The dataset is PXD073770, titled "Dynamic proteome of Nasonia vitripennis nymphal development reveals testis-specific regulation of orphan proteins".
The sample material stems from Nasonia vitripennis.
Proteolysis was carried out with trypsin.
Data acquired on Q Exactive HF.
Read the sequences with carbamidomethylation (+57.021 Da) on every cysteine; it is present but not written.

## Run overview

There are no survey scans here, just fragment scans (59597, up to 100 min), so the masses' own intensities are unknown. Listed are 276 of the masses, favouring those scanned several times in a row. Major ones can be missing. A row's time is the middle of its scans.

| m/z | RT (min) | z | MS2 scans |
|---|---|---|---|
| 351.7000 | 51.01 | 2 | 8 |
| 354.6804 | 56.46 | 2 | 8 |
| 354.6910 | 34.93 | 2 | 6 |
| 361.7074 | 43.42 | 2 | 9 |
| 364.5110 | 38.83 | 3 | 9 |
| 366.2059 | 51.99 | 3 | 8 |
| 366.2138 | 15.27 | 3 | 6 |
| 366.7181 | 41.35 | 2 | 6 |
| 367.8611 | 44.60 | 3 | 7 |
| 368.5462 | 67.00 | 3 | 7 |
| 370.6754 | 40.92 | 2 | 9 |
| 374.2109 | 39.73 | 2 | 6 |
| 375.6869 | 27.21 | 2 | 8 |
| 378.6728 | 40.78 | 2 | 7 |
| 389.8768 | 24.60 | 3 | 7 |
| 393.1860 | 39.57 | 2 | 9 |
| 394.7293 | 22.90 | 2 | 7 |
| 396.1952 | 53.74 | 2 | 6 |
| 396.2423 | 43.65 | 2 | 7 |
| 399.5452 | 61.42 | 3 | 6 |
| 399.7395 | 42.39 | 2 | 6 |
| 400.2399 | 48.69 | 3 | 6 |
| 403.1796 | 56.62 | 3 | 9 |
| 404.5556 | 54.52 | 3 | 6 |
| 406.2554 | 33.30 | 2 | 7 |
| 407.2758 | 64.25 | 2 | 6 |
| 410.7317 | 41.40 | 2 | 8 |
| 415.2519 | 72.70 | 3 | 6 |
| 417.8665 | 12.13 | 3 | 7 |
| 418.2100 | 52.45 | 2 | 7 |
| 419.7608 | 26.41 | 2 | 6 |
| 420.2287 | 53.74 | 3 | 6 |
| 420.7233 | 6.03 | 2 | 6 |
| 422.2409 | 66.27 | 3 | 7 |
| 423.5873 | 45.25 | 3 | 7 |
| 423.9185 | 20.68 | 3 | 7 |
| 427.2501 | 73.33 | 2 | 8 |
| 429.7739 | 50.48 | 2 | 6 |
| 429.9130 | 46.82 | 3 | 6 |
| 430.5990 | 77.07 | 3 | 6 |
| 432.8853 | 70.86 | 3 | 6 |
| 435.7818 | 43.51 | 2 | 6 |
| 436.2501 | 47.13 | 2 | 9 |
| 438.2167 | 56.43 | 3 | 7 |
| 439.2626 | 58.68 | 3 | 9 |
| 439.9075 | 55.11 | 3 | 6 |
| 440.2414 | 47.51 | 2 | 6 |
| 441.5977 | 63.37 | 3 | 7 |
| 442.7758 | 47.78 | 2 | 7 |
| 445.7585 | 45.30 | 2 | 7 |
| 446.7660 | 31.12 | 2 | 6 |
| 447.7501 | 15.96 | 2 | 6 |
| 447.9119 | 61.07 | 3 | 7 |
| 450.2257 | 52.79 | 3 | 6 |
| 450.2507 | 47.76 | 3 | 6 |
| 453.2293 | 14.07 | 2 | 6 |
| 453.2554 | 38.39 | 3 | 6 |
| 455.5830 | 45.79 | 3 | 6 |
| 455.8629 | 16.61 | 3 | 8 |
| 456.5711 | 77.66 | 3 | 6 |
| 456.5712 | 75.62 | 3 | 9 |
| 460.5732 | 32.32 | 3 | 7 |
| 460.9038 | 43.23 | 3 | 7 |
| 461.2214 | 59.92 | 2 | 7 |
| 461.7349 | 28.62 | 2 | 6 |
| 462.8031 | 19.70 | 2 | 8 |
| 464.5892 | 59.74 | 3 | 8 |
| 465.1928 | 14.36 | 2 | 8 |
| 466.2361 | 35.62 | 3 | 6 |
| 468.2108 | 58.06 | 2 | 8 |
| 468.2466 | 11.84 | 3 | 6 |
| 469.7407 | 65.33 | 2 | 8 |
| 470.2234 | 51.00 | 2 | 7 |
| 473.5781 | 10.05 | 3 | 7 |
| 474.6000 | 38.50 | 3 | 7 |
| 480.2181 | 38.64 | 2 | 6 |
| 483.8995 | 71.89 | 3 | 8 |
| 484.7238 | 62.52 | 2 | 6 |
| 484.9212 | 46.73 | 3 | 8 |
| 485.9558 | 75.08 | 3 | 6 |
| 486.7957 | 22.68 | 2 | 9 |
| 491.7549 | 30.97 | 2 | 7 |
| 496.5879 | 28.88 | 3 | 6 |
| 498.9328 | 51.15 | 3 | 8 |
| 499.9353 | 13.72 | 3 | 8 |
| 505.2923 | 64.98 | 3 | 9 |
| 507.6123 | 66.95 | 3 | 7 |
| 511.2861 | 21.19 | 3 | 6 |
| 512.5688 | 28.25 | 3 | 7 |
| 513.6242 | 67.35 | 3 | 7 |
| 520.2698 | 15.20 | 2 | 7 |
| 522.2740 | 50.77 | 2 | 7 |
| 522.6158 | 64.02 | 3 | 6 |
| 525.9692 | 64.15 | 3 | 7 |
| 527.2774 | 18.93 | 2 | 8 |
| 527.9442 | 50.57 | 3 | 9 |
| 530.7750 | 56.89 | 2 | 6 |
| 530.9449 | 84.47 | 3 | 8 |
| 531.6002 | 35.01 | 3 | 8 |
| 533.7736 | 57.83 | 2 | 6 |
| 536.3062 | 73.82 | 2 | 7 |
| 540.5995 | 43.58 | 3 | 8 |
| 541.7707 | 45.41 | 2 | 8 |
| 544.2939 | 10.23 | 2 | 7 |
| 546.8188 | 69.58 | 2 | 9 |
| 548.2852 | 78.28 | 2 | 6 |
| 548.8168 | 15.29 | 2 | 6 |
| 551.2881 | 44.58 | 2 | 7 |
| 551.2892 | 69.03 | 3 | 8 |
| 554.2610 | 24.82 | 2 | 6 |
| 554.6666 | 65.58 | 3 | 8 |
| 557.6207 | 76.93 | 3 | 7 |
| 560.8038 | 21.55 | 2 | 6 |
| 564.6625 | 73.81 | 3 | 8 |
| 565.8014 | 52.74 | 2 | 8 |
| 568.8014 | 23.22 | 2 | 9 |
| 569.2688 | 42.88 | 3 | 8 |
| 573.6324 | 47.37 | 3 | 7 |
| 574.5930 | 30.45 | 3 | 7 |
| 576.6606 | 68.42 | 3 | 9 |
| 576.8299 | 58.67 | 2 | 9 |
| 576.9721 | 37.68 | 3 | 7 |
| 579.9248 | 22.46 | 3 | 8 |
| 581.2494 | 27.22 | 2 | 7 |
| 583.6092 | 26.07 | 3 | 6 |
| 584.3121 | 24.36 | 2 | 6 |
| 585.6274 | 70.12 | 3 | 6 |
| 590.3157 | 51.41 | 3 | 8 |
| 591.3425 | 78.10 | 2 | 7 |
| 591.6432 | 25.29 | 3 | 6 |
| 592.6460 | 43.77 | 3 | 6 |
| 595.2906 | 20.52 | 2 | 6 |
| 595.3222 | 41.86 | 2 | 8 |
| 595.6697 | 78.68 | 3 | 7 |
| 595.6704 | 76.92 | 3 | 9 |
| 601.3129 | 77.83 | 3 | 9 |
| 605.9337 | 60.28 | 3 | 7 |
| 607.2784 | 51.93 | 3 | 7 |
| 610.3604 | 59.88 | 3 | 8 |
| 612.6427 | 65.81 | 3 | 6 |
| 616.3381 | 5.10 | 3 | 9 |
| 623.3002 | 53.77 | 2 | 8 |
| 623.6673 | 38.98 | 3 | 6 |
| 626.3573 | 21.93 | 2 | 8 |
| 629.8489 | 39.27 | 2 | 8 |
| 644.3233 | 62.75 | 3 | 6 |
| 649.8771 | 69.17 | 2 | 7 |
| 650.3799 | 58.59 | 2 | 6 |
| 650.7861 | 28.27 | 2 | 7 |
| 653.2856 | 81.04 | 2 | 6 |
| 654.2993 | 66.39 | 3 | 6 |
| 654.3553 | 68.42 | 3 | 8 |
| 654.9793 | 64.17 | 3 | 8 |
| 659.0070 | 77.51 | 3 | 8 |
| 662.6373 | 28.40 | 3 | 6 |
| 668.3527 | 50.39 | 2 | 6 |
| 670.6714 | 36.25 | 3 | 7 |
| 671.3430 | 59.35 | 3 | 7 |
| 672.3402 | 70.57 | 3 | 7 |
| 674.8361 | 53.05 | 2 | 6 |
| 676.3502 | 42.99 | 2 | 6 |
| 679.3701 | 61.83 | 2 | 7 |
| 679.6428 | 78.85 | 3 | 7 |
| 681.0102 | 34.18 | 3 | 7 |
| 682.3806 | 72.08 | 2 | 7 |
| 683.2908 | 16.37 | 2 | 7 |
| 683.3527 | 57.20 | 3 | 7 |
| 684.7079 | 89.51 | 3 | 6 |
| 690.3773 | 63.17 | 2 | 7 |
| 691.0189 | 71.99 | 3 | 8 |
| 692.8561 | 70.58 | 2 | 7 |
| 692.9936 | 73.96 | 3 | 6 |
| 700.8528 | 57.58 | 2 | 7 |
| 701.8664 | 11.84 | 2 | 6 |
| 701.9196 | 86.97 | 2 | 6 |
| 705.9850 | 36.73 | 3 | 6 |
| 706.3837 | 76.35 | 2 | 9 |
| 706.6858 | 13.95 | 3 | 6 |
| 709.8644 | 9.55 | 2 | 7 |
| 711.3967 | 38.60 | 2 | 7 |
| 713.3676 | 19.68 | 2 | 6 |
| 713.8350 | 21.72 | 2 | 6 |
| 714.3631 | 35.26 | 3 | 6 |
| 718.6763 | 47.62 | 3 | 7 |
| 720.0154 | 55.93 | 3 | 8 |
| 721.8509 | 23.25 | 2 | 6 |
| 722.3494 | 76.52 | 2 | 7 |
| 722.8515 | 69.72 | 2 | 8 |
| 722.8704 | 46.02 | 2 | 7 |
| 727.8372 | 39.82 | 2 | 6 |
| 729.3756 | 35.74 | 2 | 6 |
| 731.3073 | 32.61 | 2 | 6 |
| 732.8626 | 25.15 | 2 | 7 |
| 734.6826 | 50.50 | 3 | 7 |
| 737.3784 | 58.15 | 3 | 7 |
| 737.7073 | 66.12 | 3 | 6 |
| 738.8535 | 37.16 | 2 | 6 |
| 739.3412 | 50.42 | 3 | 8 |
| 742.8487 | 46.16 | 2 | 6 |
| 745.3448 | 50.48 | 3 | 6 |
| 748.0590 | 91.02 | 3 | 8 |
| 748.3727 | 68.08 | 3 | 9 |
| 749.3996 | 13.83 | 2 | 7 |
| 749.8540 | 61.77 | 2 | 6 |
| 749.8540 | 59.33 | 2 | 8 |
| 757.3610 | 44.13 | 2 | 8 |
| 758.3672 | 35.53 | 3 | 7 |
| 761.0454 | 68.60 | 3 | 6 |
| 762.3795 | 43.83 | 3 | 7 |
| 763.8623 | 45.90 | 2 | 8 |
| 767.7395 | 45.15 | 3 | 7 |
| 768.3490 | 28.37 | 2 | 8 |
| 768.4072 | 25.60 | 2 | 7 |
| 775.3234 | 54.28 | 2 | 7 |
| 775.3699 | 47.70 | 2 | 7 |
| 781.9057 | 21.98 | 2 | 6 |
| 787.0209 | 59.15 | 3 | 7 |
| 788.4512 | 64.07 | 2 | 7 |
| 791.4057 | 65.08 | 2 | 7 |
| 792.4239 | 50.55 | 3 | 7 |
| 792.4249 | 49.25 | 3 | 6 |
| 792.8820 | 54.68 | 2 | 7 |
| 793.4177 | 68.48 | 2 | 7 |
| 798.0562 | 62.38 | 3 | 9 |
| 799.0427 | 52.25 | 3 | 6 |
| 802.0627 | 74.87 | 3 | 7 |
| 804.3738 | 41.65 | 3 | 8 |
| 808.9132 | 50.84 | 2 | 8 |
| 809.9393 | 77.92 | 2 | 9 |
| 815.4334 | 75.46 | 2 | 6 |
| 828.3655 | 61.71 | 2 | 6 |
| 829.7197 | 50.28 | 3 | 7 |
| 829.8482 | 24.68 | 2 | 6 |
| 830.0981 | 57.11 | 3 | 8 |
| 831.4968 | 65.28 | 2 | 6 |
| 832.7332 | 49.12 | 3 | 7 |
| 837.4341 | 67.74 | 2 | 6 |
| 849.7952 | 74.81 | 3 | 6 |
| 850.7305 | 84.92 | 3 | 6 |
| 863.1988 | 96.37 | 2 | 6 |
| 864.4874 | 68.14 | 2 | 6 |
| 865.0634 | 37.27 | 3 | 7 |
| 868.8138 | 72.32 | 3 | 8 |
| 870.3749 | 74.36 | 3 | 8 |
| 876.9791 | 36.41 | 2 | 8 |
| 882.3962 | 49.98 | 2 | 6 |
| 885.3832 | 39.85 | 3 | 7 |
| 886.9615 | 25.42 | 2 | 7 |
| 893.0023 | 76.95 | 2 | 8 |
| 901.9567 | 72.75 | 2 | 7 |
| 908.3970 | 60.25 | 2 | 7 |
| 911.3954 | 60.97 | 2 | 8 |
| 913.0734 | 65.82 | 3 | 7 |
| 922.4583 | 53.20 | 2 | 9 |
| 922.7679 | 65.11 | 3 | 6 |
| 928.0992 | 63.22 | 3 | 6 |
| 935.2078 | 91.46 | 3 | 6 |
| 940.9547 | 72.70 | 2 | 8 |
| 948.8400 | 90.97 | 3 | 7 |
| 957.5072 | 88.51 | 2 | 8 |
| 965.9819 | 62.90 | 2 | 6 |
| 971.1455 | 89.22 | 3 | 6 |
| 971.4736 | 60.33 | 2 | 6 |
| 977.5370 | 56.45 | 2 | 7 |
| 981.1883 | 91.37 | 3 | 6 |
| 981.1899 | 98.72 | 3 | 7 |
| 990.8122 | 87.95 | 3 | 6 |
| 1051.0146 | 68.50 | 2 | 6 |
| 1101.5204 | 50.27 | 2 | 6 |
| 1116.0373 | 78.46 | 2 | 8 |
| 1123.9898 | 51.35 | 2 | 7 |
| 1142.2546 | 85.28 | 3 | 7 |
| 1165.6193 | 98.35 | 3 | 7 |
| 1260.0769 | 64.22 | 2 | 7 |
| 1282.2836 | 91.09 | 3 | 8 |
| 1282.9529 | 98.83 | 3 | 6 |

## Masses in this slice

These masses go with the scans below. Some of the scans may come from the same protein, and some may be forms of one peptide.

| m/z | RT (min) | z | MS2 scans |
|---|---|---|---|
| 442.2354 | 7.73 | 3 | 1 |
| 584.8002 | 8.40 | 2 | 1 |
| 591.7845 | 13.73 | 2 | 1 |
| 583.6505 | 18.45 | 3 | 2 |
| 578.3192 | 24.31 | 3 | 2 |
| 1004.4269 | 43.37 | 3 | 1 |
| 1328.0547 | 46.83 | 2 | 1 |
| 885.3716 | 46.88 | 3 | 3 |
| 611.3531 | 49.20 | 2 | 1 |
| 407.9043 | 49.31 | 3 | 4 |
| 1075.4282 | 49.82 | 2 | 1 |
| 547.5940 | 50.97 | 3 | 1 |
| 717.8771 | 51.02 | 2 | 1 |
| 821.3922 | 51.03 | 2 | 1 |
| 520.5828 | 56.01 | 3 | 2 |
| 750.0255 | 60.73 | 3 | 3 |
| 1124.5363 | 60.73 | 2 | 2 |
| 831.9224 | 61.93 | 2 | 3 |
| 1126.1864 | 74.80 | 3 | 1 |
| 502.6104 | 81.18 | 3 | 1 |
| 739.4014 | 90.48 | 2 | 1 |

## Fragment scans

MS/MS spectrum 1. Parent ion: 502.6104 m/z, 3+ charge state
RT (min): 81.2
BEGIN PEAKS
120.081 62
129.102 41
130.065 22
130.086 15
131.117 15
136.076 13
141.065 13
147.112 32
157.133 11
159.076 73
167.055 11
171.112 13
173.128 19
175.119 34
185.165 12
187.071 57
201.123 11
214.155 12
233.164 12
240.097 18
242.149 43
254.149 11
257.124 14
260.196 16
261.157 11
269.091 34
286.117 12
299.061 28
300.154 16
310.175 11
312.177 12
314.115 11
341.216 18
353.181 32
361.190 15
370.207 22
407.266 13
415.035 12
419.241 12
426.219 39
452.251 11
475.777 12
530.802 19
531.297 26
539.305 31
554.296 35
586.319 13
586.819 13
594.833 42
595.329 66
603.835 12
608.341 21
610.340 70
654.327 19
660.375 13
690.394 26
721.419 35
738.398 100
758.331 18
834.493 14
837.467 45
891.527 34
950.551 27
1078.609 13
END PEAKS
Peak labels: [(175.119, "y1 +R"), (312.177, "y2 +H"), (426.219, "y3 +N"), (539.305, "y4 +I"), (610.340, "y5 +A"), (738.398, "y6 +Q"), (837.467, "y7 +V"), (419.241, "y7²⁺"), (950.551, "y8 +L"), (475.777, "y8²⁺"), (1078.609, "y9 +Q"), (603.835, "y10²⁺ +Q"), (660.375, "y11²⁺ +L"), (187.071, "b2 +DA"), (300.154, "b3 +L"), (361.190, "y6-NH3²⁺"), (531.297, "y9-NH3²⁺"), (595.329, "y10-NH3²⁺"), (159.076, "a2"), (214.155, "internal LQ-CO"), (242.149, "internal LQ"), (257.124, "internal QQ"), (341.216, "internal QLV"), (370.207, "internal LQQ")]
Top candidate: DALQQLVQAINHR
Assignment confidence: 0.99

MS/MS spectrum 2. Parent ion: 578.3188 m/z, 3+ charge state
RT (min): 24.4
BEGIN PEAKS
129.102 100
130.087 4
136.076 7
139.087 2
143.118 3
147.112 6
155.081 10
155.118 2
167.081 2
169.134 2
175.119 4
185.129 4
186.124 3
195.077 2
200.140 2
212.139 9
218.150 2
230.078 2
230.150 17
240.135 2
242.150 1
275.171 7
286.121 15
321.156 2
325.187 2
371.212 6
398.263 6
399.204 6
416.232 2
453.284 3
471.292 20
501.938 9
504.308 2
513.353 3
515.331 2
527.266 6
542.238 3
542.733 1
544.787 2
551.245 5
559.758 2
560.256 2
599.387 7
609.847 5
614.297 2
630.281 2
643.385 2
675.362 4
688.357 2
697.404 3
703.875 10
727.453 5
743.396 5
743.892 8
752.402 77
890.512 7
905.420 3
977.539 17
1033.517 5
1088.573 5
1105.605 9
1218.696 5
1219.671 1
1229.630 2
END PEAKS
Peak labels: [(147.112, "y1 +K"), (218.150, "y2 +A"), (275.171, "y3 +G"), (471.292, "y5 +PV"), (599.387, "y6 +K"), (727.453, "y7 +Q"), (890.512, "y8 +Y"), (977.539, "y9 +S"), (1105.605, "y10 +Q"), (1218.696, "y11 +L"), (609.847, "y11²⁺"), (675.362, "y12²⁺ +M"), (703.875, "y13²⁺ +G"), (752.402, "y14²⁺ +P"), (501.938, "y14³⁺"), (230.150, "b2 +TK"), (129.102, "y1-H2O"), (130.087, "y1-NH3"), (200.140, "y2-H2O"), (1088.573, "y10-NH3"), (544.787, "y10-NH3²⁺"), (743.396, "y14-H2O²⁺"), (743.892, "y14-NH3²⁺"), (212.139, "b2-H2O"), (155.081, "internal PG"), (242.150, "internal LQ"), (286.121, "internal PGM"), (325.187, "internal PVGA"), (399.204, "internal PGML"), (453.284, "internal QKPV"), (527.266, "internal PGMLQ"), (614.297, "internal PGMLQS"), (136.076, "imm Y")]
Top candidate: TKPGMLQSYQKPVGAK
Assignment confidence: 0.99

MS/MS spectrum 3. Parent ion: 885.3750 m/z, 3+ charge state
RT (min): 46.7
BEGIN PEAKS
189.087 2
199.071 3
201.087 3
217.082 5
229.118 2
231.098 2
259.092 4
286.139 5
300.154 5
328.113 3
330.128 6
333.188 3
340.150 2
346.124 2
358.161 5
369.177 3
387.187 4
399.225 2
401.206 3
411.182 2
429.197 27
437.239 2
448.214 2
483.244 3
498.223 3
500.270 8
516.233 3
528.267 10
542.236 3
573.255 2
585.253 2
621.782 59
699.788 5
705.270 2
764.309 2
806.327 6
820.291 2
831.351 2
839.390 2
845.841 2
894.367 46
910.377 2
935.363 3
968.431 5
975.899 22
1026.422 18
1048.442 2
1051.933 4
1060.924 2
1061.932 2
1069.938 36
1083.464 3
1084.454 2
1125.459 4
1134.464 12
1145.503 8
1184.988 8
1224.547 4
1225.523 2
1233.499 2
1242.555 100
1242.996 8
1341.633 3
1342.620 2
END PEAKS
Peak labels: [(839.390, "y6"), (968.431, "y7 +E"), (1083.464, "y8 +D"), (542.236, "y8²⁺"), (699.788, "y11²⁺ +AED"), (764.309, "y12²⁺ +E"), (845.841, "y13²⁺ +Y"), (894.367, "y14²⁺ +P"), (975.899, "y15²⁺ +Y"), (1026.422, "y16²⁺ +T"), (1069.938, "y17²⁺ +S"), (1134.464, "y18²⁺ +E"), (1184.988, "y19²⁺ +T"), (286.139, "b3 +GLD"), (387.187, "b4 +T"), (516.233, "b5 +E"), (1060.924, "y17-H2O²⁺"), (1125.459, "y18-H2O²⁺"), (1233.499, "y20-H2O²⁺"), (369.177, "b4-H2O"), (498.223, "b5-H2O"), (585.253, "b6-H2O"), (328.113, "internal DTE-H2O"), (330.128, "internal EAE"), (346.124, "internal DTE"), (705.270, "internal PYEAED")]
Top candidate: GLDTESTYPYEAEDDECRYNAR
Assignment confidence: 0.90
Likely also present: VAEEVPPLEGGEDDASR/2 at m/z 885.42, with b3 300.154, y3 333.188, b4 429.197, y4 448.214, b5 528.267, y8 806.327, y9 935.363, y11 1145.503, y12 1242.555, y13 1341.633

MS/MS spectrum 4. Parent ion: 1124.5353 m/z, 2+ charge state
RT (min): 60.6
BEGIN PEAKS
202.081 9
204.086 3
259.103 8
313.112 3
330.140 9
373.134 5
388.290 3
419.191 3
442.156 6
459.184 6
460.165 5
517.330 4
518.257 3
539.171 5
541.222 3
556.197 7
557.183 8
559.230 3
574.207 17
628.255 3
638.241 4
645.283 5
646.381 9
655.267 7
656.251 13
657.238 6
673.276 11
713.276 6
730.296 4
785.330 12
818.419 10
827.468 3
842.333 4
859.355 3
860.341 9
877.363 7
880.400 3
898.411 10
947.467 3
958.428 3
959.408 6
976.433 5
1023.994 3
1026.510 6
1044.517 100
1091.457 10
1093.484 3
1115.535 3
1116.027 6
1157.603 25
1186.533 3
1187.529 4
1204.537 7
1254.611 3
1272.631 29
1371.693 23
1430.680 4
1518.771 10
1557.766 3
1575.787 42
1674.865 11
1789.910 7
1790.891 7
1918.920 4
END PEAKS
Peak labels: [(388.290, "y3 +KLK"), (517.330, "y4 +E"), (646.381, "y5 +E"), (818.419, "y7 +GD"), (947.467, "y8 +E"), (1044.517, "y9 +P"), (1157.603, "y10 +I"), (1272.631, "y11 +D"), (1371.693, "y12 +V"), (1518.771, "y13 +F"), (1575.787, "y14 +G"), (1674.865, "y15 +V"), (1918.920, "y17 +ED"), (1023.994, "y19²⁺ +GA"), (202.081, "b2 +NS"), (259.103, "b3 +G"), (330.140, "b4 +A"), (459.184, "b5 +E"), (574.207, "b6 +D"), (673.276, "b7 +V"), (730.296, "b8 +G"), (877.363, "b9 +F"), (976.433, "b10 +V"), (1091.457, "b11 +D"), (1204.537, "b12 +I"), (1026.510, "y9-H2O"), (1254.611, "y11-H2O"), (1557.766, "y14-H2O"), (313.112, "b4-NH3"), (442.156, "b5-NH3"), (556.197, "b6-H2O"), (557.183, "b6-NH3"), (655.267, "b7-H2O"), (656.251, "b7-NH3"), (713.276, "b8-NH3"), (859.355, "b9-H2O"), (860.341, "b9-NH3"), (958.428, "b10-H2O"), (959.408, "b10-NH3"), (1186.533, "b12-H2O"), (1187.529, "b12-NH3"), (645.283, "a7"), (1115.535, "precursor-H2O²⁺"), (1116.027, "precursor-NH3²⁺"), (373.134, "internal GAED"), (419.191, "internal DVGF"), (657.238, "internal PEGDEE")]
Top candidate: NSGAEDVGFVDIPEGDEEKLK
Assignment confidence: 0.99

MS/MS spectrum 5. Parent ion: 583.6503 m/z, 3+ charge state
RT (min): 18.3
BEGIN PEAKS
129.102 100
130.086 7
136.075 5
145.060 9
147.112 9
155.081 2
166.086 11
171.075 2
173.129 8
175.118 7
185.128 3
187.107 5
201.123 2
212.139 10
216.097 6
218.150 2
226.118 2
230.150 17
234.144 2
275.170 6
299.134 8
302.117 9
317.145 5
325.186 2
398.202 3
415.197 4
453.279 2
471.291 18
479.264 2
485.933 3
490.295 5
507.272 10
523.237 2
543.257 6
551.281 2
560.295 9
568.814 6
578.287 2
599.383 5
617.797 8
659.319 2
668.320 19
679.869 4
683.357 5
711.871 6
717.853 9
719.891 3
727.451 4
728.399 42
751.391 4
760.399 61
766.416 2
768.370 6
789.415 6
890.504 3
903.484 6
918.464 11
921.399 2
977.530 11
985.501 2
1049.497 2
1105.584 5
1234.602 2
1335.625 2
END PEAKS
Relative to scan 2, this peptide measures about 15.99 Da heavier. Shared peaks include scan 2's y2, y3, y5, y6, y7, y8, y9 and y10. Shifted by that mass, divided by the ion's charge: that scan's y12²⁺ to 683.357, y13²⁺ to 711.871, y14²⁺ to 760.399.
Peak labels: [(147.112, "y1 +K"), (218.150, "y2 +A"), (275.170, "y3 +G"), (471.291, "y5 +PV"), (599.383, "y6 +K"), (727.451, "y7 +Q"), (890.504, "y8 +Y"), (977.530, "y9 +S"), (1105.584, "y10 +Q"), (683.357, "y12²⁺ +M[Oxidation]L"), (711.871, "y13²⁺ +G"), (760.399, "y14²⁺ +P"), (230.150, "b2 +TK"), (129.102, "y1-H2O"), (130.086, "y1-NH3"), (201.123, "y2-NH3"), (679.869, "y13-CH4SO²⁺"), (728.399, "y14-CH4SO²⁺"), (751.391, "y14-H2O²⁺"), (212.139, "b2-H2O"), (302.117, "internal PGM[Oxidation]"), (325.186, "internal PVGA"), (415.197, "internal PGM[Oxidation]L"), (453.279, "internal QKPV"), (543.257, "internal PGM[Oxidation]LQ"), (136.075, "imm Y")]
Top candidate: TKPGM[Oxidation]LQSYQKPVGAK
Assignment confidence: 0.99
Likely also present: SGATVTDSEGNEIKQSK/3 at m/z 584.29, with b2 145.060, b3 216.097, y2 234.144, b4 317.145, y4 490.295, y8 903.484, y12 1335.625

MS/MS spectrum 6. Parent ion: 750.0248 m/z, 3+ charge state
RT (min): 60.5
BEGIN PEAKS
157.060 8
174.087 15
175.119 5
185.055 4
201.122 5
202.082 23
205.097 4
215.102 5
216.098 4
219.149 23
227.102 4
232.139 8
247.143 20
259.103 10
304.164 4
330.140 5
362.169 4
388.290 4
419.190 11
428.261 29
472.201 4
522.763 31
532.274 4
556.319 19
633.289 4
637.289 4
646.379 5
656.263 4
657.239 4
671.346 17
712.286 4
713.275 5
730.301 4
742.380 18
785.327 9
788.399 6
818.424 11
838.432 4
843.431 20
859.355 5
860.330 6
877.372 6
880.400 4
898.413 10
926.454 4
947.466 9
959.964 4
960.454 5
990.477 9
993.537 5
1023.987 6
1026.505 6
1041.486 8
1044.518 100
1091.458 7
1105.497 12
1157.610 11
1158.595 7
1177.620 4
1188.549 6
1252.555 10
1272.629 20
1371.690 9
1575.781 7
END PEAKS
Same neutral mass as scan 4, at another charge and at about the same time. The peaks in common include that scan's y7, y8, y9, y10, y11, y12, y14 and y19²⁺.
Peak labels: [(388.290, "y3 +KLK"), (646.379, "y5 +EE"), (818.424, "y7 +GD"), (947.466, "y8 +E"), (1044.518, "y9 +P"), (522.763, "y9²⁺"), (1157.610, "y10 +I"), (1272.629, "y11 +D"), (1371.690, "y12 +V"), (1575.781, "y14 +GF"), (788.399, "y14²⁺"), (959.964, "y17²⁺ +EDV"), (1023.987, "y19²⁺ +GA"), (202.082, "b2 +NS"), (259.103, "b3 +G"), (330.140, "b4 +A"), (730.301, "b8"), (877.372, "b9 +F"), (1091.458, "b11 +VD"), (1026.505, "y9-H2O"), (185.055, "b2-NH3"), (712.286, "b8-H2O"), (713.275, "b8-NH3"), (859.355, "b9-H2O"), (860.330, "b9-NH3"), (174.087, "a2"), (205.097, "internal GF"), (215.102, "internal DV"), (216.098, "internal SGA"), (227.102, "internal PE"), (304.164, "internal VGF"), (362.169, "internal FVD"), (419.190, "internal DVGF"), (657.239, "internal PEGDEE")]
Top candidate: NSGAEDVGFVDIPEGDEEKLK
Assignment confidence: 0.99
Likely also present: VFFDM[Oxidation]TADGAPVGR/2 at m/z 749.85, with y1 175.119, y2 232.139, b2 247.143, y4 428.261, y6 556.319, y7 671.346, y8 742.380, y9 843.431, y11 1105.497, y12 1252.555

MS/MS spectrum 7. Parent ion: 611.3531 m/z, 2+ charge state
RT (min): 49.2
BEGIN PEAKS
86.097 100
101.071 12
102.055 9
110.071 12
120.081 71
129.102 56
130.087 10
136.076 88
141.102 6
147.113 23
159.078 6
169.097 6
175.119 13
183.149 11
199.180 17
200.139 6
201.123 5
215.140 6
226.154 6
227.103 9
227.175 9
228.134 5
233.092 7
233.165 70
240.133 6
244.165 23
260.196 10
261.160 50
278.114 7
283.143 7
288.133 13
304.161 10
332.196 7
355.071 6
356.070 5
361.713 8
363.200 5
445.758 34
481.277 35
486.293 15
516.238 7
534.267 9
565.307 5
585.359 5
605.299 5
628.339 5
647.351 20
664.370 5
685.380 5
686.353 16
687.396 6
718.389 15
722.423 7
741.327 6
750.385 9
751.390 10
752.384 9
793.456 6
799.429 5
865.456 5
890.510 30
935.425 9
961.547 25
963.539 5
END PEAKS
Peak labels: [(147.113, "y1 +K"), (244.165, "y2 +P"), (486.293, "y4 +EL"), (585.359, "y5 +V"), (722.423, "y6 +H"), (361.713, "y6²⁺"), (793.456, "y7 +A"), (890.510, "y8 +P"), (445.758, "y8²⁺"), (961.547, "y9 +A"), (481.277, "y9²⁺"), (261.160, "b2 +FI"), (332.196, "b3 +A"), (865.456, "b8"), (129.102, "y1-H2O"), (130.087, "y1-NH3"), (226.154, "y2-H2O"), (233.165, "a2"), (141.102, "internal AP-CO"), (169.097, "internal AP"), (240.133, "internal APA"), (534.267, "internal PAHVE"), (647.351, "internal PAHVEL"), (86.097, "imm L/I"), (102.055, "imm E"), (110.071, "imm H"), (120.081, "imm F")]
Top candidate: FIAPAHVELPK
Assignment confidence: 0.99

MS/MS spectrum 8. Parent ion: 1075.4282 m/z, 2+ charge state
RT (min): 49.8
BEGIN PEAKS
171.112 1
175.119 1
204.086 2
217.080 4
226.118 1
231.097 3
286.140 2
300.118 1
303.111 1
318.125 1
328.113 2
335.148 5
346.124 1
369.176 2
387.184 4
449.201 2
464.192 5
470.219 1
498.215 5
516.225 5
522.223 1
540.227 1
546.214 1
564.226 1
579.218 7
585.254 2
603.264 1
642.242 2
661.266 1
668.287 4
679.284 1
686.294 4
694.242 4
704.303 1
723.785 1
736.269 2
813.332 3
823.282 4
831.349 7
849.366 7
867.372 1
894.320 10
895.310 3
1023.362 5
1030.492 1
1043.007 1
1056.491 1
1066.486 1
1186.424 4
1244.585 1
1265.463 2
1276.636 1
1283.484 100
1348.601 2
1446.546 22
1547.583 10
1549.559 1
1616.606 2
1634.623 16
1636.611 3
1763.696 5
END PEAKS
Against scan 3, this peptide measures about 504.26 Da lighter. Recurring here: scan 3's b3, b4 and b5. Moved by the same mass, divided by the ion's charge: scan 3's y14²⁺ to 642.242 (y10²⁺ here), y15²⁺ to 723.785 (y11²⁺ here).
Peak labels: [(175.119, "y1 +R"), (335.148, "y2 +C"), (464.192, "y3 +E"), (579.218, "y4 +D"), (694.242, "y5 +D"), (823.282, "y6 +E"), (894.320, "y7 +A"), (1023.362, "y8 +E"), (1186.424, "y9 +Y"), (1283.484, "y10 +P"), (642.242, "y10²⁺"), (1446.546, "y11 +Y"), (723.785, "y11²⁺"), (1547.583, "y12 +T"), (1634.623, "y13 +S"), (1763.696, "y14 +E"), (171.112, "b2 +GL"), (286.140, "b3 +D"), (387.184, "b4 +T"), (516.225, "b5 +E"), (603.264, "b6 +S"), (704.303, "b7 +T"), (867.372, "b8 +Y"), (318.125, "y2-NH3"), (1265.463, "y10-H2O"), (1616.606, "y13-H2O"), (369.176, "b4-H2O"), (498.215, "b5-H2O"), (585.254, "b6-H2O"), (686.294, "b7-H2O"), (849.366, "b8-H2O"), (217.080, "internal DT"), (231.097, "internal TE"), (328.113, "internal DTE-H2O"), (346.124, "internal DTE"), (449.201, "internal STYP")]
Top candidate: GLDTESTYPYEAEDDECR
Assignment confidence: 0.99

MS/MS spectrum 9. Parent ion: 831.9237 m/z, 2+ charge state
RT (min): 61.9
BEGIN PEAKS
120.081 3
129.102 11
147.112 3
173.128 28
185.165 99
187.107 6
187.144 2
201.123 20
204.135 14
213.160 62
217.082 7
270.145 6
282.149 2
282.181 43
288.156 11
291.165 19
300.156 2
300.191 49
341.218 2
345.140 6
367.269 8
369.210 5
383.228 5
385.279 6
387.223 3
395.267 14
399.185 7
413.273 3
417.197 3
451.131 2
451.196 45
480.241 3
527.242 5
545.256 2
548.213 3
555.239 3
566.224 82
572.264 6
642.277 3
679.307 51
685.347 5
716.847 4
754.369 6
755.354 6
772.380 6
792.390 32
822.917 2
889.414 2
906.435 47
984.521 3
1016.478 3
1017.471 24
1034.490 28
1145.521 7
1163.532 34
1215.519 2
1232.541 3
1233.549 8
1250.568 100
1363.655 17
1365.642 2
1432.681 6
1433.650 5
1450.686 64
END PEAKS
Peak labels: [(147.112, "y1 +K"), (204.135, "y2 +G"), (291.165, "y3 +S"), (451.196, "y4 +C"), (566.224, "y5 +D"), (679.307, "y6 +I"), (792.390, "y7 +L"), (906.435, "y8 +N"), (1034.490, "y9 +Q"), (1163.532, "y10 +E"), (1250.568, "y11 +S"), (1363.655, "y12 +L"), (1450.686, "y13 +S"), (213.160, "b2 +LV"), (300.191, "b3 +S"), (413.273, "b4 +L"), (129.102, "y1-H2O"), (187.107, "y2-NH3"), (548.213, "y5-H2O"), (889.414, "y8-NH3"), (1016.478, "y9-H2O"), (1017.471, "y9-NH3"), (1145.521, "y10-H2O"), (1232.541, "y11-H2O"), (1233.549, "y11-NH3"), (1432.681, "y13-H2O"), (1433.650, "y13-NH3"), (716.847, "y13-H2O²⁺"), (282.181, "b3-H2O"), (395.267, "b4-H2O"), (185.165, "a2"), (385.279, "a4"), (822.917, "precursor-H2O²⁺"), (173.128, "internal SL-CO"), (201.123, "internal SL"), (217.082, "internal SE"), (270.145, "internal SLS-H2O"), (288.156, "internal SLS"), (341.218, "internal NLI"), (345.140, "internal SEQ"), (387.223, "internal VSLS"), (417.197, "internal SLSE")]
Top candidate: LVSLSEQNLIDCSGK
Assignment confidence: 0.99

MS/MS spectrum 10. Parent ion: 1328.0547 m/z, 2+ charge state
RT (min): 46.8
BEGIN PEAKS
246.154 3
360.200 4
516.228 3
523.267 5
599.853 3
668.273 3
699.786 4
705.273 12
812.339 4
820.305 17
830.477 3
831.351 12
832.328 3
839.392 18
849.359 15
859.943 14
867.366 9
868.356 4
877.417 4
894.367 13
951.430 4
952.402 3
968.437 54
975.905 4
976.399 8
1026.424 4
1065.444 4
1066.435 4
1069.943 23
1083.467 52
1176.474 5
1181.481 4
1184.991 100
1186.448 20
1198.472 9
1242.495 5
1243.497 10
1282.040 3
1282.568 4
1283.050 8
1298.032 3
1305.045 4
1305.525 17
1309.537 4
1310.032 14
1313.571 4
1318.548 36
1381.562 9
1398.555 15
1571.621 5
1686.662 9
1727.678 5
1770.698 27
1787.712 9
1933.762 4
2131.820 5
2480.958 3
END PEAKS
Peak labels: [(246.154, "y2 +AR"), (360.200, "y3 +N"), (523.267, "y4 +Y"), (839.392, "y6 +CR"), (968.437, "y7 +E"), (1083.467, "y8 +D"), (1198.472, "y9 +D"), (1398.555, "y11 +AE"), (699.786, "y11²⁺"), (1787.712, "y14 +PYE"), (894.367, "y14²⁺"), (975.905, "y15²⁺ +Y"), (1026.424, "y16²⁺ +T"), (1069.943, "y17²⁺ +S"), (1184.991, "y19²⁺ +TE"), (1242.495, "y20²⁺ +D"), (516.228, "b5"), (867.366, "b8 +STY"), (1571.621, "b14"), (1686.662, "b15 +D"), (2131.820, "b18 +ECR"), (1066.435, "b18²⁺"), (1065.444, "y8-H2O"), (1181.481, "y9-NH3"), (1381.562, "y11-NH3"), (1770.698, "y14-NH3"), (1933.762, "y15-NH3"), (1176.474, "y19-NH3²⁺"), (849.359, "b8-H2O"), (1309.537, "b12-H2O"), (1318.548, "precursor-H2O²⁺"), (705.273, "internal PYEAED"), (976.399, "y15²⁺ 13C")]
Top candidate: GLDTESTYPYEAEDDECRYNAR with an M+1 precursor
Assignment confidence: 0.99

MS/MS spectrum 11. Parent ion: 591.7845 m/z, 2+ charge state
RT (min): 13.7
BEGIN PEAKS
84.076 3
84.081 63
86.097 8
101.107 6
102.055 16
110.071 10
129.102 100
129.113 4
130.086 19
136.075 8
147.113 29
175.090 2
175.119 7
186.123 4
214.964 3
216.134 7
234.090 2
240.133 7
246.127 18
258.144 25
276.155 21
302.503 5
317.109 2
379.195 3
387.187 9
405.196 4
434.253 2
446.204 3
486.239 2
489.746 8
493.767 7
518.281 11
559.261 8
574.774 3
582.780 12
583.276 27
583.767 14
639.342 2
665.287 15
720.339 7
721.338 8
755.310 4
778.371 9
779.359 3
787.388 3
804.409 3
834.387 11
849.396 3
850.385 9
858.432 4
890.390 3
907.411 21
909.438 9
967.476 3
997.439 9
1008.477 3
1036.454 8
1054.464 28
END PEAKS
Peak labels: [(147.113, "y1 +K"), (276.155, "y2 +E"), (405.196, "y3 +E"), (518.281, "y4 +I"), (720.339, "y6 +SD"), (834.387, "y7 +N"), (997.439, "y8 +Y"), (1054.464, "y9 +G"), (186.123, "b2 +KG"), (665.287, "b6"), (778.371, "b7 +I"), (907.411, "b8 +E"), (1036.454, "b9 +E"), (129.102, "y1-H2O"), (130.086, "y1-NH3"), (258.144, "y2-H2O"), (387.187, "y3-H2O"), (446.204, "b4-NH3"), (890.390, "b8-NH3"), (101.107, "a1"), (582.780, "precursor-H2O²⁺"), (583.276, "precursor-NH3²⁺"), (317.109, "internal NSD"), (84.081, "imm K-NH3"), (86.097, "imm L/I"), (102.055, "imm E"), (136.075, "imm Y")]
Top candidate: KGYNSDIEEK
Assignment confidence: 0.99
Likely also present: SKYTSPDGTVK/2 at m/z 591.80, with b2 216.134, b3 379.195, b7 779.359, y8 804.409, y9 967.476

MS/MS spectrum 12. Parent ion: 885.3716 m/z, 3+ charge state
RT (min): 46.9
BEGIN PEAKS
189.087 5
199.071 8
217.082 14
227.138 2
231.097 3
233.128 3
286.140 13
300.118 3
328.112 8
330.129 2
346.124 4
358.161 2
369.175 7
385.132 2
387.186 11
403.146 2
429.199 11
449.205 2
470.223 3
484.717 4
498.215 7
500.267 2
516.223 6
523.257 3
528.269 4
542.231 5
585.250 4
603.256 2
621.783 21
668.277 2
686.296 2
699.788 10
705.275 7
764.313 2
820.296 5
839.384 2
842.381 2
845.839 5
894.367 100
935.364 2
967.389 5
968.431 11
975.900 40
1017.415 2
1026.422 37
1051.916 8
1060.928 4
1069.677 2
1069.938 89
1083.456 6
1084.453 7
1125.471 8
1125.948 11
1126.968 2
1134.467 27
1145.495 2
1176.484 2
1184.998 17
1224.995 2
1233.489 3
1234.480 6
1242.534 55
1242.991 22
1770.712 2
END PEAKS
The same precursor as scan 3 and at about the same time. Recurring here: scan 3's y12²⁺, y13²⁺, y14²⁺, y15²⁺, y16²⁺, y17²⁺, y18²⁺ and y19²⁺.
Peak labels: [(523.257, "y4"), (839.384, "y6 +CR"), (968.431, "y7 +E"), (484.717, "y7²⁺"), (1083.456, "y8 +D"), (542.231, "y8²⁺"), (699.788, "y11²⁺ +AED"), (764.313, "y12²⁺ +E"), (845.839, "y13²⁺ +Y"), (894.367, "y14²⁺ +P"), (975.900, "y15²⁺ +Y"), (1026.422, "y16²⁺ +T"), (1069.938, "y17²⁺ +S"), (1134.467, "y18²⁺ +E"), (1184.998, "y19²⁺ +T"), (286.140, "b3 +GLD"), (387.186, "b4 +T"), (516.223, "b5 +E"), (603.256, "b6 +S"), (1770.712, "y14-NH3"), (967.389, "y15-NH3²⁺"), (1017.415, "y16-H2O²⁺"), (1060.928, "y17-H2O²⁺"), (1125.471, "y18-H2O²⁺"), (1125.948, "y18-NH3²⁺"), (1176.484, "y19-NH3²⁺"), (1233.489, "y20-H2O²⁺"), (369.175, "b4-H2O"), (498.215, "b5-H2O"), (585.250, "b6-H2O"), (686.296, "b7-H2O"), (189.087, "internal ST"), (199.071, "internal DT-H2O"), (217.082, "internal DT"), (231.097, "internal TE"), (328.112, "internal DTE-H2O"), (330.129, "internal EAE"), (346.124, "internal DTE"), (449.205, "internal STYP"), (705.275, "internal PYEAED"), (1084.453, "y8 13C")]
Top candidate: GLDTESTYPYEAEDDECRYNAR
Assignment confidence: 0.99

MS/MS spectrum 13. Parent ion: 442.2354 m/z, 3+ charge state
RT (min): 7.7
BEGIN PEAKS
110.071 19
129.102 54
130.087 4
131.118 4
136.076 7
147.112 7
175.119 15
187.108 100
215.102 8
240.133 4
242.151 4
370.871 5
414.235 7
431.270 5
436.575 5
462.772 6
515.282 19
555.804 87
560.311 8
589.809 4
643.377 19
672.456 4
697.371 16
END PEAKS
Peak labels: [(175.119, "y1 +R"), (431.270, "y4 +GAK"), (560.311, "y5 +E"), (697.371, "y6 +H"), (462.772, "y8²⁺ +KV"), (555.804, "y10²⁺ +GE"), (370.871, "y10³⁺"), (215.102, "b2 +DV"), (187.108, "a2"), (414.235, "internal VGEK"), (110.071, "imm H")]
Top candidate: DVGEKVHEGAKR
Assignment confidence: 0.99

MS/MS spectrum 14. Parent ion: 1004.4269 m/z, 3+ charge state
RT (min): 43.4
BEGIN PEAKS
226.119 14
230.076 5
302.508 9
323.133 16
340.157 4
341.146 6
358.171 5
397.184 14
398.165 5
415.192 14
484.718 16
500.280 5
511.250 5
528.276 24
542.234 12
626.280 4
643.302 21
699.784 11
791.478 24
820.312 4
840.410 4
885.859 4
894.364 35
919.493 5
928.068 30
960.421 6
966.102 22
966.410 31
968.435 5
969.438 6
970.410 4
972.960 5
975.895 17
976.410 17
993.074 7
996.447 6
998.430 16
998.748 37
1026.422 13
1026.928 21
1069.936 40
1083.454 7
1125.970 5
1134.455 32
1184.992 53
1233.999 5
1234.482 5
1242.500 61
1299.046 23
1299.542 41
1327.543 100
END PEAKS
Relative to scan 3, this peptide measures about 357.16 Da heavier. The peaks in common include that scan's y8²⁺, y11²⁺, y14²⁺, y15²⁺, y16²⁺, y17²⁺, y18²⁺ and y19²⁺. Shifted by that mass: scan 3's b3 to 643.302 (b6 here).
Peak labels: [(968.435, "y7"), (484.718, "y7²⁺"), (1083.454, "y8 +D"), (542.234, "y8²⁺"), (699.784, "y11²⁺ +AED"), (894.364, "y14²⁺ +PYE"), (975.895, "y15²⁺ +Y"), (1026.422, "y16²⁺ +T"), (1069.936, "y17²⁺ +S"), (1134.455, "y18²⁺ +E"), (1184.992, "y19²⁺ +T"), (1242.500, "y20²⁺ +D"), (1299.046, "y21²⁺ +L"), (928.068, "y23³⁺ +KG"), (230.076, "b2 +DN"), (358.171, "b3 +K"), (415.192, "b4 +G"), (528.276, "b5 +L"), (643.302, "b6 +D"), (960.421, "b9 +TES"), (885.859, "y14-NH3²⁺"), (340.157, "b3-H2O"), (341.146, "b3-NH3"), (397.184, "b4-H2O"), (398.165, "b4-NH3"), (511.250, "b5-NH3"), (626.280, "b6-NH3"), (500.280, "a5"), (998.748, "precursor-NH3³⁺"), (969.438, "y7 13C"), (1026.928, "y16²⁺ 13C"), (1299.542, "y21²⁺ 13C")]
Top candidate: DNKGLDTESTYPYEAEDDECRYNAR
Assignment confidence: 0.98

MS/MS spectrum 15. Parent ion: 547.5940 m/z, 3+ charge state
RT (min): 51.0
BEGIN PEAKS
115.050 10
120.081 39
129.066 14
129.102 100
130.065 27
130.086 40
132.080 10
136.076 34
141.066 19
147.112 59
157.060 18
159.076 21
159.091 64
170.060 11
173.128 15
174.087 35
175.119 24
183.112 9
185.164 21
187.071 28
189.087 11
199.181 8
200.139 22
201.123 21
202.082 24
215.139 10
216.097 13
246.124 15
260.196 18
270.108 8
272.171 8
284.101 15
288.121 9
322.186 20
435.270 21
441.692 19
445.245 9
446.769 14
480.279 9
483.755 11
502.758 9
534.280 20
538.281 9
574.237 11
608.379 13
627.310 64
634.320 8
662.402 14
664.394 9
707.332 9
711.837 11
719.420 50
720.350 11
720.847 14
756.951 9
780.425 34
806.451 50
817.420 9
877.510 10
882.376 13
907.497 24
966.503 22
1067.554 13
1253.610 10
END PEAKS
Peak labels: [(147.112, "y1 +K"), (260.196, "y2 +I"), (480.279, "y4 +GY"), (608.379, "y5 +K"), (780.425, "y7 +GD"), (966.503, "y8 +W"), (483.755, "y8²⁺"), (1067.554, "y9 +T"), (534.280, "y9²⁺"), (1253.610, "y11 +GE"), (627.310, "y11²⁺"), (720.350, "y12²⁺ +W"), (202.082, "b2 +NS"), (129.102, "y1-H2O"), (130.086, "y1-NH3"), (711.837, "y12-NH3²⁺"), (174.087, "a2"), (136.076, "imm Y"), (159.091, "imm W"), (720.847, "y12²⁺ 13C")]
Top candidate: NSWGETWGDKGYIK
Assignment confidence: 0.99
Likely also present: ADTSGNLIFR/2 at m/z 547.29, with y1 175.119, b2 187.071, b3 288.121, y2 322.186, y3 435.270, y5 662.402, y6 719.420, y7 806.451, y8 907.497

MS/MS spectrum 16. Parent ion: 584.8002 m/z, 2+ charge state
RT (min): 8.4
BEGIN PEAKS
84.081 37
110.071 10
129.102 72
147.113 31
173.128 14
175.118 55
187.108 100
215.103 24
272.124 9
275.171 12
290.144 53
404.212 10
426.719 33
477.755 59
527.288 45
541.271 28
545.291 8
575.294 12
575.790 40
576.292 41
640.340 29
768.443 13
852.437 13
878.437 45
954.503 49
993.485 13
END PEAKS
Against scan 13, this peptide measures about 156.10 Da lighter. The peaks in common include scan 13's b2. Moved by the same mass, divided by the ion's charge: scan 13's y4 to 275.171 (y3 here), y5 to 404.212 (y4 here), y6 to 541.271 (y5 here), y10²⁺ to 477.755 (y9²⁺ here).
Peak labels: [(147.113, "y1 +K"), (275.171, "y3 +GA"), (404.212, "y4 +E"), (541.271, "y5 +H"), (640.340, "y6 +V"), (768.443, "y7 +K"), (954.503, "y9 +GE"), (477.755, "y9²⁺"), (527.288, "y10²⁺ +V"), (215.103, "b2 +DV"), (272.124, "b3 +G"), (129.102, "y1-H2O"), (187.108, "a2"), (575.790, "precursor-H2O²⁺"), (576.292, "precursor-NH3²⁺"), (84.081, "imm K-NH3"), (110.071, "imm H")]
Top candidate: DVGEKVHEGAK
Assignment confidence: 0.99

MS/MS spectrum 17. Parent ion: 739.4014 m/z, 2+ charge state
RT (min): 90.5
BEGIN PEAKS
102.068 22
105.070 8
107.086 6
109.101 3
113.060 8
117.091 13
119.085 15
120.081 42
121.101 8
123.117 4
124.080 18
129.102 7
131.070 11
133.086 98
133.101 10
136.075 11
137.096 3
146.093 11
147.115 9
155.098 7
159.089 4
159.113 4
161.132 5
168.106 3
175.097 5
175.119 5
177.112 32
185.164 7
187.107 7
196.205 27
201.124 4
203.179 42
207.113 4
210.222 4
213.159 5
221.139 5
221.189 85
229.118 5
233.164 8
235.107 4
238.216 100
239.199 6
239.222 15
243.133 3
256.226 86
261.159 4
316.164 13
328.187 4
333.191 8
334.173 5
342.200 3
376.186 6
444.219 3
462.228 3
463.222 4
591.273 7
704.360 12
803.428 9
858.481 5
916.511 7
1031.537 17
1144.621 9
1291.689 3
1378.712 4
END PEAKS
Peak labels: [(147.115, "y1 +K"), (333.191, "y2 +W"), (462.228, "y3 +E"), (591.273, "y4 +E"), (704.360, "y5 +L"), (803.428, "y6 +V"), (916.511, "y7 +L"), (1031.537, "y8 +D"), (1144.621, "y9 +L"), (1291.689, "y10 +F"), (1378.712, "y11 +S"), (187.107, "b2 +VS"), (334.173, "b3 +F"), (129.102, "y1-H2O"), (444.219, "y3-H2O"), (316.164, "b3-H2O"), (159.113, "a2"), (120.081, "imm F"), (159.089, "imm W")]
Top candidate: VSFLDLVLEEWK
Assignment confidence: 0.99

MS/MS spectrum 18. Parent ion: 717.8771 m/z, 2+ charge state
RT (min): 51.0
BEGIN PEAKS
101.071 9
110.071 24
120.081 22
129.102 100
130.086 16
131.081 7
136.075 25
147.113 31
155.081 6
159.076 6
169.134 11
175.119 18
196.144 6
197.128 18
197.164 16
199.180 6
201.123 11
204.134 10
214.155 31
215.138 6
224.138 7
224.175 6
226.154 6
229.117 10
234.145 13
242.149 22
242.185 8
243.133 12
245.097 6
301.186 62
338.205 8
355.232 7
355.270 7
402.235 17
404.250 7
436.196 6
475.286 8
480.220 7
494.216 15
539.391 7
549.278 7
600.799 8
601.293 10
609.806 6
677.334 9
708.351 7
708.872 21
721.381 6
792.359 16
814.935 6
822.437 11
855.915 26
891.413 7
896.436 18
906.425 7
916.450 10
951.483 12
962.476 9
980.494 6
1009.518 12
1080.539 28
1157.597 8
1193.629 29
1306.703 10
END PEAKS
Peak labels: [(147.113, "y1 +K"), (204.134, "y2 +G"), (301.186, "y3 +P"), (402.235, "y4 +T"), (721.381, "y7 +GYV"), (822.437, "y8 +T"), (951.483, "y9 +E"), (1080.539, "y10 +E"), (1306.703, "y12 +LL"), (242.149, "b2 +QL"), (355.232, "b3 +L"), (129.102, "y1-H2O"), (130.086, "y1-NH3"), (224.138, "b2-H2O"), (338.205, "b3-NH3"), (916.450, "b8-H2O"), (101.071, "a1"), (214.155, "a2"), (708.872, "precursor-H2O²⁺"), (136.075, "imm Y")]
Top candidate: QLLEETGYVTPGK
Assignment confidence: 0.99

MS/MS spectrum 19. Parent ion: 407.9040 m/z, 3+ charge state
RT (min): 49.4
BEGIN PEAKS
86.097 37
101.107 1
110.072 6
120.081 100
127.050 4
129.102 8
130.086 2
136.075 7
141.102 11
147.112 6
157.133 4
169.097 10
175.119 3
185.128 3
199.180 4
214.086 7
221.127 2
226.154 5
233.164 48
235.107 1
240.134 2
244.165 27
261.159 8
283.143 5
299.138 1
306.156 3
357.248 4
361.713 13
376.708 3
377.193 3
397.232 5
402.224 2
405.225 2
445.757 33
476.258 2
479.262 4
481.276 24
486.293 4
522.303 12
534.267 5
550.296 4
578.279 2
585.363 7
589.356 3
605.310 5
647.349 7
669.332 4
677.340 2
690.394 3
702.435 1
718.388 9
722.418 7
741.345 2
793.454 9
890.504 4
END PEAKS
The same neutral mass as scan 7, at another charge and at about the same time. The peaks in common include scan 7's y4, y5, y6, y6²⁺, y7, y8, y8²⁺ and y9²⁺.
Peak labels: [(147.112, "y1 +K"), (244.165, "y2 +P"), (357.248, "y3 +L"), (486.293, "y4 +E"), (585.363, "y5 +V"), (722.418, "y6 +H"), (361.713, "y6²⁺"), (793.454, "y7 +A"), (397.232, "y7²⁺"), (890.504, "y8 +P"), (445.757, "y8²⁺"), (481.276, "y9²⁺ +A"), (261.159, "b2 +FI"), (129.102, "y1-H2O"), (130.086, "y1-NH3"), (226.154, "y2-H2O"), (233.164, "a2"), (402.224, "precursor-NH3³⁺"), (141.102, "internal AP-CO"), (157.133, "internal IA-CO"), (169.097, "internal AP"), (185.128, "internal IA"), (240.134, "internal APA"), (306.156, "internal PAH"), (377.193, "internal APAH"), (405.225, "internal PAHV"), (479.262, "internal HVEL"), (534.267, "internal PAHVE"), (647.349, "internal PAHVEL"), (86.097, "imm L/I"), (101.107, "imm K"), (110.072, "imm H"), (120.081, "imm F")]
Top candidate: FIAPAHVELPK
Assignment confidence: 0.99

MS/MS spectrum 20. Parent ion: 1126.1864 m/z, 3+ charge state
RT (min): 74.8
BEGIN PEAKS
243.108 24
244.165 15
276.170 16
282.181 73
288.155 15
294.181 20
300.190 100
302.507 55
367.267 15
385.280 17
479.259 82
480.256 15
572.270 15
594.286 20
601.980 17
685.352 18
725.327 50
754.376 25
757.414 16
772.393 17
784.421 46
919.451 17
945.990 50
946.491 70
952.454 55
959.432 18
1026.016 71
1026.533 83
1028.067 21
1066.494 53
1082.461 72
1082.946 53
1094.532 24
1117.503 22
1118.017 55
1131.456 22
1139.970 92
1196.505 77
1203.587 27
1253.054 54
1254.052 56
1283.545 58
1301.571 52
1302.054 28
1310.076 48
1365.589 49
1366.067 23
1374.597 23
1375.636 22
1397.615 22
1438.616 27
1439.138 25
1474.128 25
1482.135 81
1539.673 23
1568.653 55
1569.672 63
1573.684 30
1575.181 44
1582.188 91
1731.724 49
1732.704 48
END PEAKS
Peak labels: [(294.181, "y2 +FK"), (479.259, "y4 +NA"), (594.286, "y5 +D"), (725.327, "y6 +M"), (952.454, "y9 +GGL"), (1066.494, "y10 +N"), (1283.545, "y12 +GC"), (1568.653, "y15 +GNN"), (1731.724, "y16 +Y"), (1082.461, "y20²⁺"), (1139.970, "y21²⁺ +D"), (1196.505, "y22²⁺ +I"), (1253.054, "y23²⁺ +L"), (1310.076, "y24²⁺ +N"), (1438.616, "y26²⁺ +EQ"), (1482.135, "y27²⁺ +S"), (1582.188, "y29²⁺ +SL"), (300.190, "b3 +LVS"), (757.414, "b7"), (276.170, "y2-H2O"), (1131.456, "y21-NH3²⁺"), (1301.571, "y24-NH3²⁺"), (1365.589, "y25-NH3²⁺"), (1573.684, "y29-NH3²⁺"), (282.181, "b3-H2O"), (243.108, "internal QN"), (288.155, "internal SLS")]
Top candidate: LVSLSEQNLIDCSGKYGNNGCNGGLMDNAFK with an M+1 precursor
Assignment confidence: 0.99

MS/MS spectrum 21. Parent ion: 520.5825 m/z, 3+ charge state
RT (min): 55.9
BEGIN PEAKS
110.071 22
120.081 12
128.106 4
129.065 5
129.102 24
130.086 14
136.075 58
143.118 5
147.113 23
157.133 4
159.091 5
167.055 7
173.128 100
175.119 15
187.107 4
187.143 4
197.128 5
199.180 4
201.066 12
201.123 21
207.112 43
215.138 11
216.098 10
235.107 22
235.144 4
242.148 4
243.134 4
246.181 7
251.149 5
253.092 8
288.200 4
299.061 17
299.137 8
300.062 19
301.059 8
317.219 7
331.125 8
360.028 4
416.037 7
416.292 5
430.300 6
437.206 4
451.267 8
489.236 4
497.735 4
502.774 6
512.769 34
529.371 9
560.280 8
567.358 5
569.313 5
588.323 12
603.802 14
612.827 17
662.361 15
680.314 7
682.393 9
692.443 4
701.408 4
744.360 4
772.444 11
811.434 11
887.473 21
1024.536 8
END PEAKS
Peak labels: no assignments
Top candidate: none found
Part of the spectrum fits: AYVSIHDAIHYLR/3 at m/z 519.94, with y1 175.119, b2 235.107, y3 451.267, y4 588.323, y5 701.408, y6 772.444, y7 887.473, y8 1024.536

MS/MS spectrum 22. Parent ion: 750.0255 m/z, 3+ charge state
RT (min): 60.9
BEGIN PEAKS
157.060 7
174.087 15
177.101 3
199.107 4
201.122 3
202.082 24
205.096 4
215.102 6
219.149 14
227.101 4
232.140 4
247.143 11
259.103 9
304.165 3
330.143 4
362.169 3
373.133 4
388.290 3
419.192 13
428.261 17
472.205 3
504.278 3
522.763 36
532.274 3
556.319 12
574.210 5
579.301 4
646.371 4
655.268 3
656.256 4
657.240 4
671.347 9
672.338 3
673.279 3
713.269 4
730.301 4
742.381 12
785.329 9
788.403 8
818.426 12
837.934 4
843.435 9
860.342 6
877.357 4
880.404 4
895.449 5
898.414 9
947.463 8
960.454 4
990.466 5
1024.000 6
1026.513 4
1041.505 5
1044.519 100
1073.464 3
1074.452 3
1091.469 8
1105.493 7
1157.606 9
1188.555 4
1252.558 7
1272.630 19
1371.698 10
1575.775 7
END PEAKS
Same neutral mass as scan 4, in a different charge state and at about the same time. Shared peaks include scan 4's y7, y8, y9, y10, y11, y12, y14 and y19²⁺.
Peak labels: [(388.290, "y3 +KLK"), (646.371, "y5 +EE"), (818.426, "y7 +GD"), (947.463, "y8 +E"), (1044.519, "y9 +P"), (522.763, "y9²⁺"), (1157.606, "y10 +I"), (579.301, "y10²⁺"), (1272.630, "y11 +D"), (1371.698, "y12 +V"), (1575.775, "y14 +GF"), (788.403, "y14²⁺"), (837.934, "y15²⁺ +V"), (895.449, "y16²⁺ +D"), (1024.000, "y19²⁺ +GAE"), (202.082, "b2 +NS"), (259.103, "b3 +G"), (330.143, "b4 +A"), (574.210, "b6 +ED"), (673.279, "b7 +V"), (730.301, "b8 +G"), (877.357, "b9 +F"), (1091.469, "b11 +VD"), (1026.513, "y9-H2O"), (655.268, "b7-H2O"), (656.256, "b7-NH3"), (713.269, "b8-NH3"), (860.342, "b9-NH3"), (1073.464, "b11-H2O"), (1074.452, "b11-NH3"), (174.087, "a2"), (177.101, "internal GF-CO"), (199.107, "internal PE-CO"), (205.096, "internal GF"), (215.102, "internal DV"), (227.101, "internal PE"), (304.165, "internal VGF"), (362.169, "internal FVD"), (373.133, "internal GAED"), (419.192, "internal DVGF"), (657.240, "internal PEGDEE")]
Top candidate: NSGAEDVGFVDIPEGDEEKLK
Assignment confidence: 0.99
Likely also present: VFFDM[Oxidation]TADGAPVGR/2 at m/z 749.85, with y2 232.140, b2 247.143, y4 428.261, y6 556.319, y7 671.347, y8 742.381, y9 843.435, y10 990.466, y11 1105.493, y12 1252.558

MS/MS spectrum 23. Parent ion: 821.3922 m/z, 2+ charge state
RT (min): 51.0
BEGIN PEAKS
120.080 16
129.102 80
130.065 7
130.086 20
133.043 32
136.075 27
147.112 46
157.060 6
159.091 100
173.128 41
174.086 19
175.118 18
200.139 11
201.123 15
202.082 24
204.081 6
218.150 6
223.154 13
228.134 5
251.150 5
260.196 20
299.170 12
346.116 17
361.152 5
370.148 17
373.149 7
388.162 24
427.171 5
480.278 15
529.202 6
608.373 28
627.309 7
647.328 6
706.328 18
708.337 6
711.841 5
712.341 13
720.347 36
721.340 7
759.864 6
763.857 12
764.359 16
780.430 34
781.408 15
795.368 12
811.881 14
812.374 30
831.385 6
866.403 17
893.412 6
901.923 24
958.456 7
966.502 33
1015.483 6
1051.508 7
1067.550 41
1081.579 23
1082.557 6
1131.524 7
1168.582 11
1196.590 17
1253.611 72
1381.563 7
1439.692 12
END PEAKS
Peak labels: [(147.112, "y1 +K"), (260.196, "y2 +I"), (480.278, "y4 +GY"), (608.373, "y5 +K"), (780.430, "y7 +GD"), (966.502, "y8 +W"), (1067.550, "y9 +T"), (1196.590, "y10 +E"), (1253.611, "y11 +G"), (627.309, "y11²⁺"), (1439.692, "y12 +W"), (720.347, "y12²⁺"), (763.857, "y13²⁺ +S"), (202.082, "b2 +NS"), (388.162, "b3 +W"), (1381.563, "b12"), (129.102, "y1-H2O"), (130.086, "y1-NH3"), (711.841, "y12-NH3²⁺"), (370.148, "b3-H2O"), (427.171, "b4-H2O"), (174.086, "a2"), (811.881, "precursor-H2O²⁺"), (812.374, "precursor-NH3²⁺"), (373.149, "internal WGE"), (136.075, "imm Y"), (159.091, "imm W"), (712.341, "y12-NH3²⁺ 13C"), (764.359, "y13²⁺ 13C")]
Top candidate: NSWGETWGDKGYIK with an M+1 precursor
Assignment confidence: 0.99

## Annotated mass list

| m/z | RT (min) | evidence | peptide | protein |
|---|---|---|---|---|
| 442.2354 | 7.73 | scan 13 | DVGEKVHEGAKR | Uncharacterized protein (A0A7M7G8M4) |
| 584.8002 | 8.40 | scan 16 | DVGEKVHEGAK | Uncharacterized protein (A0A7M7G8M4) |
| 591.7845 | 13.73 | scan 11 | KGYNSDIEEK | Cathepsin L (A0A7M7QEV7) |
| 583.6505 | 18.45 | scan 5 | TKPGM[Oxidation]LQSYQKPVGAK | Cathepsin L (A0A7M7QEV7) |
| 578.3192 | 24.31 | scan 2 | TKPGMLQSYQKPVGAK | Cathepsin L (A0A7M7QEV7) |
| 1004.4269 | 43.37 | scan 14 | DNKGLDTESTYPYEAEDDECRYNAR | Cathepsin L (A0A7M7QEV7) |
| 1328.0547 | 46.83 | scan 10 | GLDTESTYPYEAEDDECRYNAR with an M+1 precursor | Cathepsin L (A0A7M7QEV7) |
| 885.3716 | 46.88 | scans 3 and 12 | GLDTESTYPYEAEDDECRYNAR | Cathepsin L (A0A7M7QEV7) |
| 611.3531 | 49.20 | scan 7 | FIAPAHVELPK | Cathepsin L (A0A7M7QEV7) |
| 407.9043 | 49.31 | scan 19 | FIAPAHVELPK | Cathepsin L (A0A7M7QEV7) |
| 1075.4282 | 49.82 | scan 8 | GLDTESTYPYEAEDDECR | Cathepsin L (A0A7M7QEV7) |
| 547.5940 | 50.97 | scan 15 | NSWGETWGDKGYIK | Cathepsin L (A0A7M7QEV7) |
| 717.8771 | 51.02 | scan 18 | QLLEETGYVTPGK | Rho GTPase-activating protein 190 (A0A7M7PY54) |
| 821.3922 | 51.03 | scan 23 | NSWGETWGDKGYIK with an M+1 precursor | Cathepsin L (A0A7M7QEV7) |
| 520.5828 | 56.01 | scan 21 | no label | - |
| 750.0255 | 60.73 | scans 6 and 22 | NSGAEDVGFVDIPEGDEEKLK | Cathepsin L (A0A7M7QEV7) |
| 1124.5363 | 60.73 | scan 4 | NSGAEDVGFVDIPEGDEEKLK | Cathepsin L (A0A7M7QEV7) |
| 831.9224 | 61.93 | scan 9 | LVSLSEQNLIDCSGK | Cathepsin L (A0A7M7QEV7) |
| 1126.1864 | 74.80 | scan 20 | LVSLSEQNLIDCSGKYGNNGCNGGLMDNAFK with an M+1 precursor | Cathepsin L (A0A7M7QEV7) |
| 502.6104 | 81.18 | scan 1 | DALQQLVQAINHR | Rho GTPase-activating protein 190 (A0A7M7PY54) |
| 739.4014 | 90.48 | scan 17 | VSFLDLVLEEWK | Cathepsin L (A0A7M7QEV7) |

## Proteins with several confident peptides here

- Scans 1 and 18: 2 peptides of Rho GTPase-activating protein 190 (A0A7M7PY54). These scans cover residues 443-455 and 761-773 of its 1710 residues.
- Scans 2, 3, 4, 5, 6, 7, 8, 9, 10, 11, 12, 14, 15, 17, 19, 20, 22 and 23: 11 peptides of Cathepsin L (A0A7M7QEV7). These scans cover residues 18-29, 37-46, 98-124, 166-196, 200-245 and 306-319 of its 339 residues.
- Scans 13 and 16: 2 peptides of Uncharacterized protein (100122681, A0A7M7G8M4). These scans cover residues 36-47 of its 118 residues.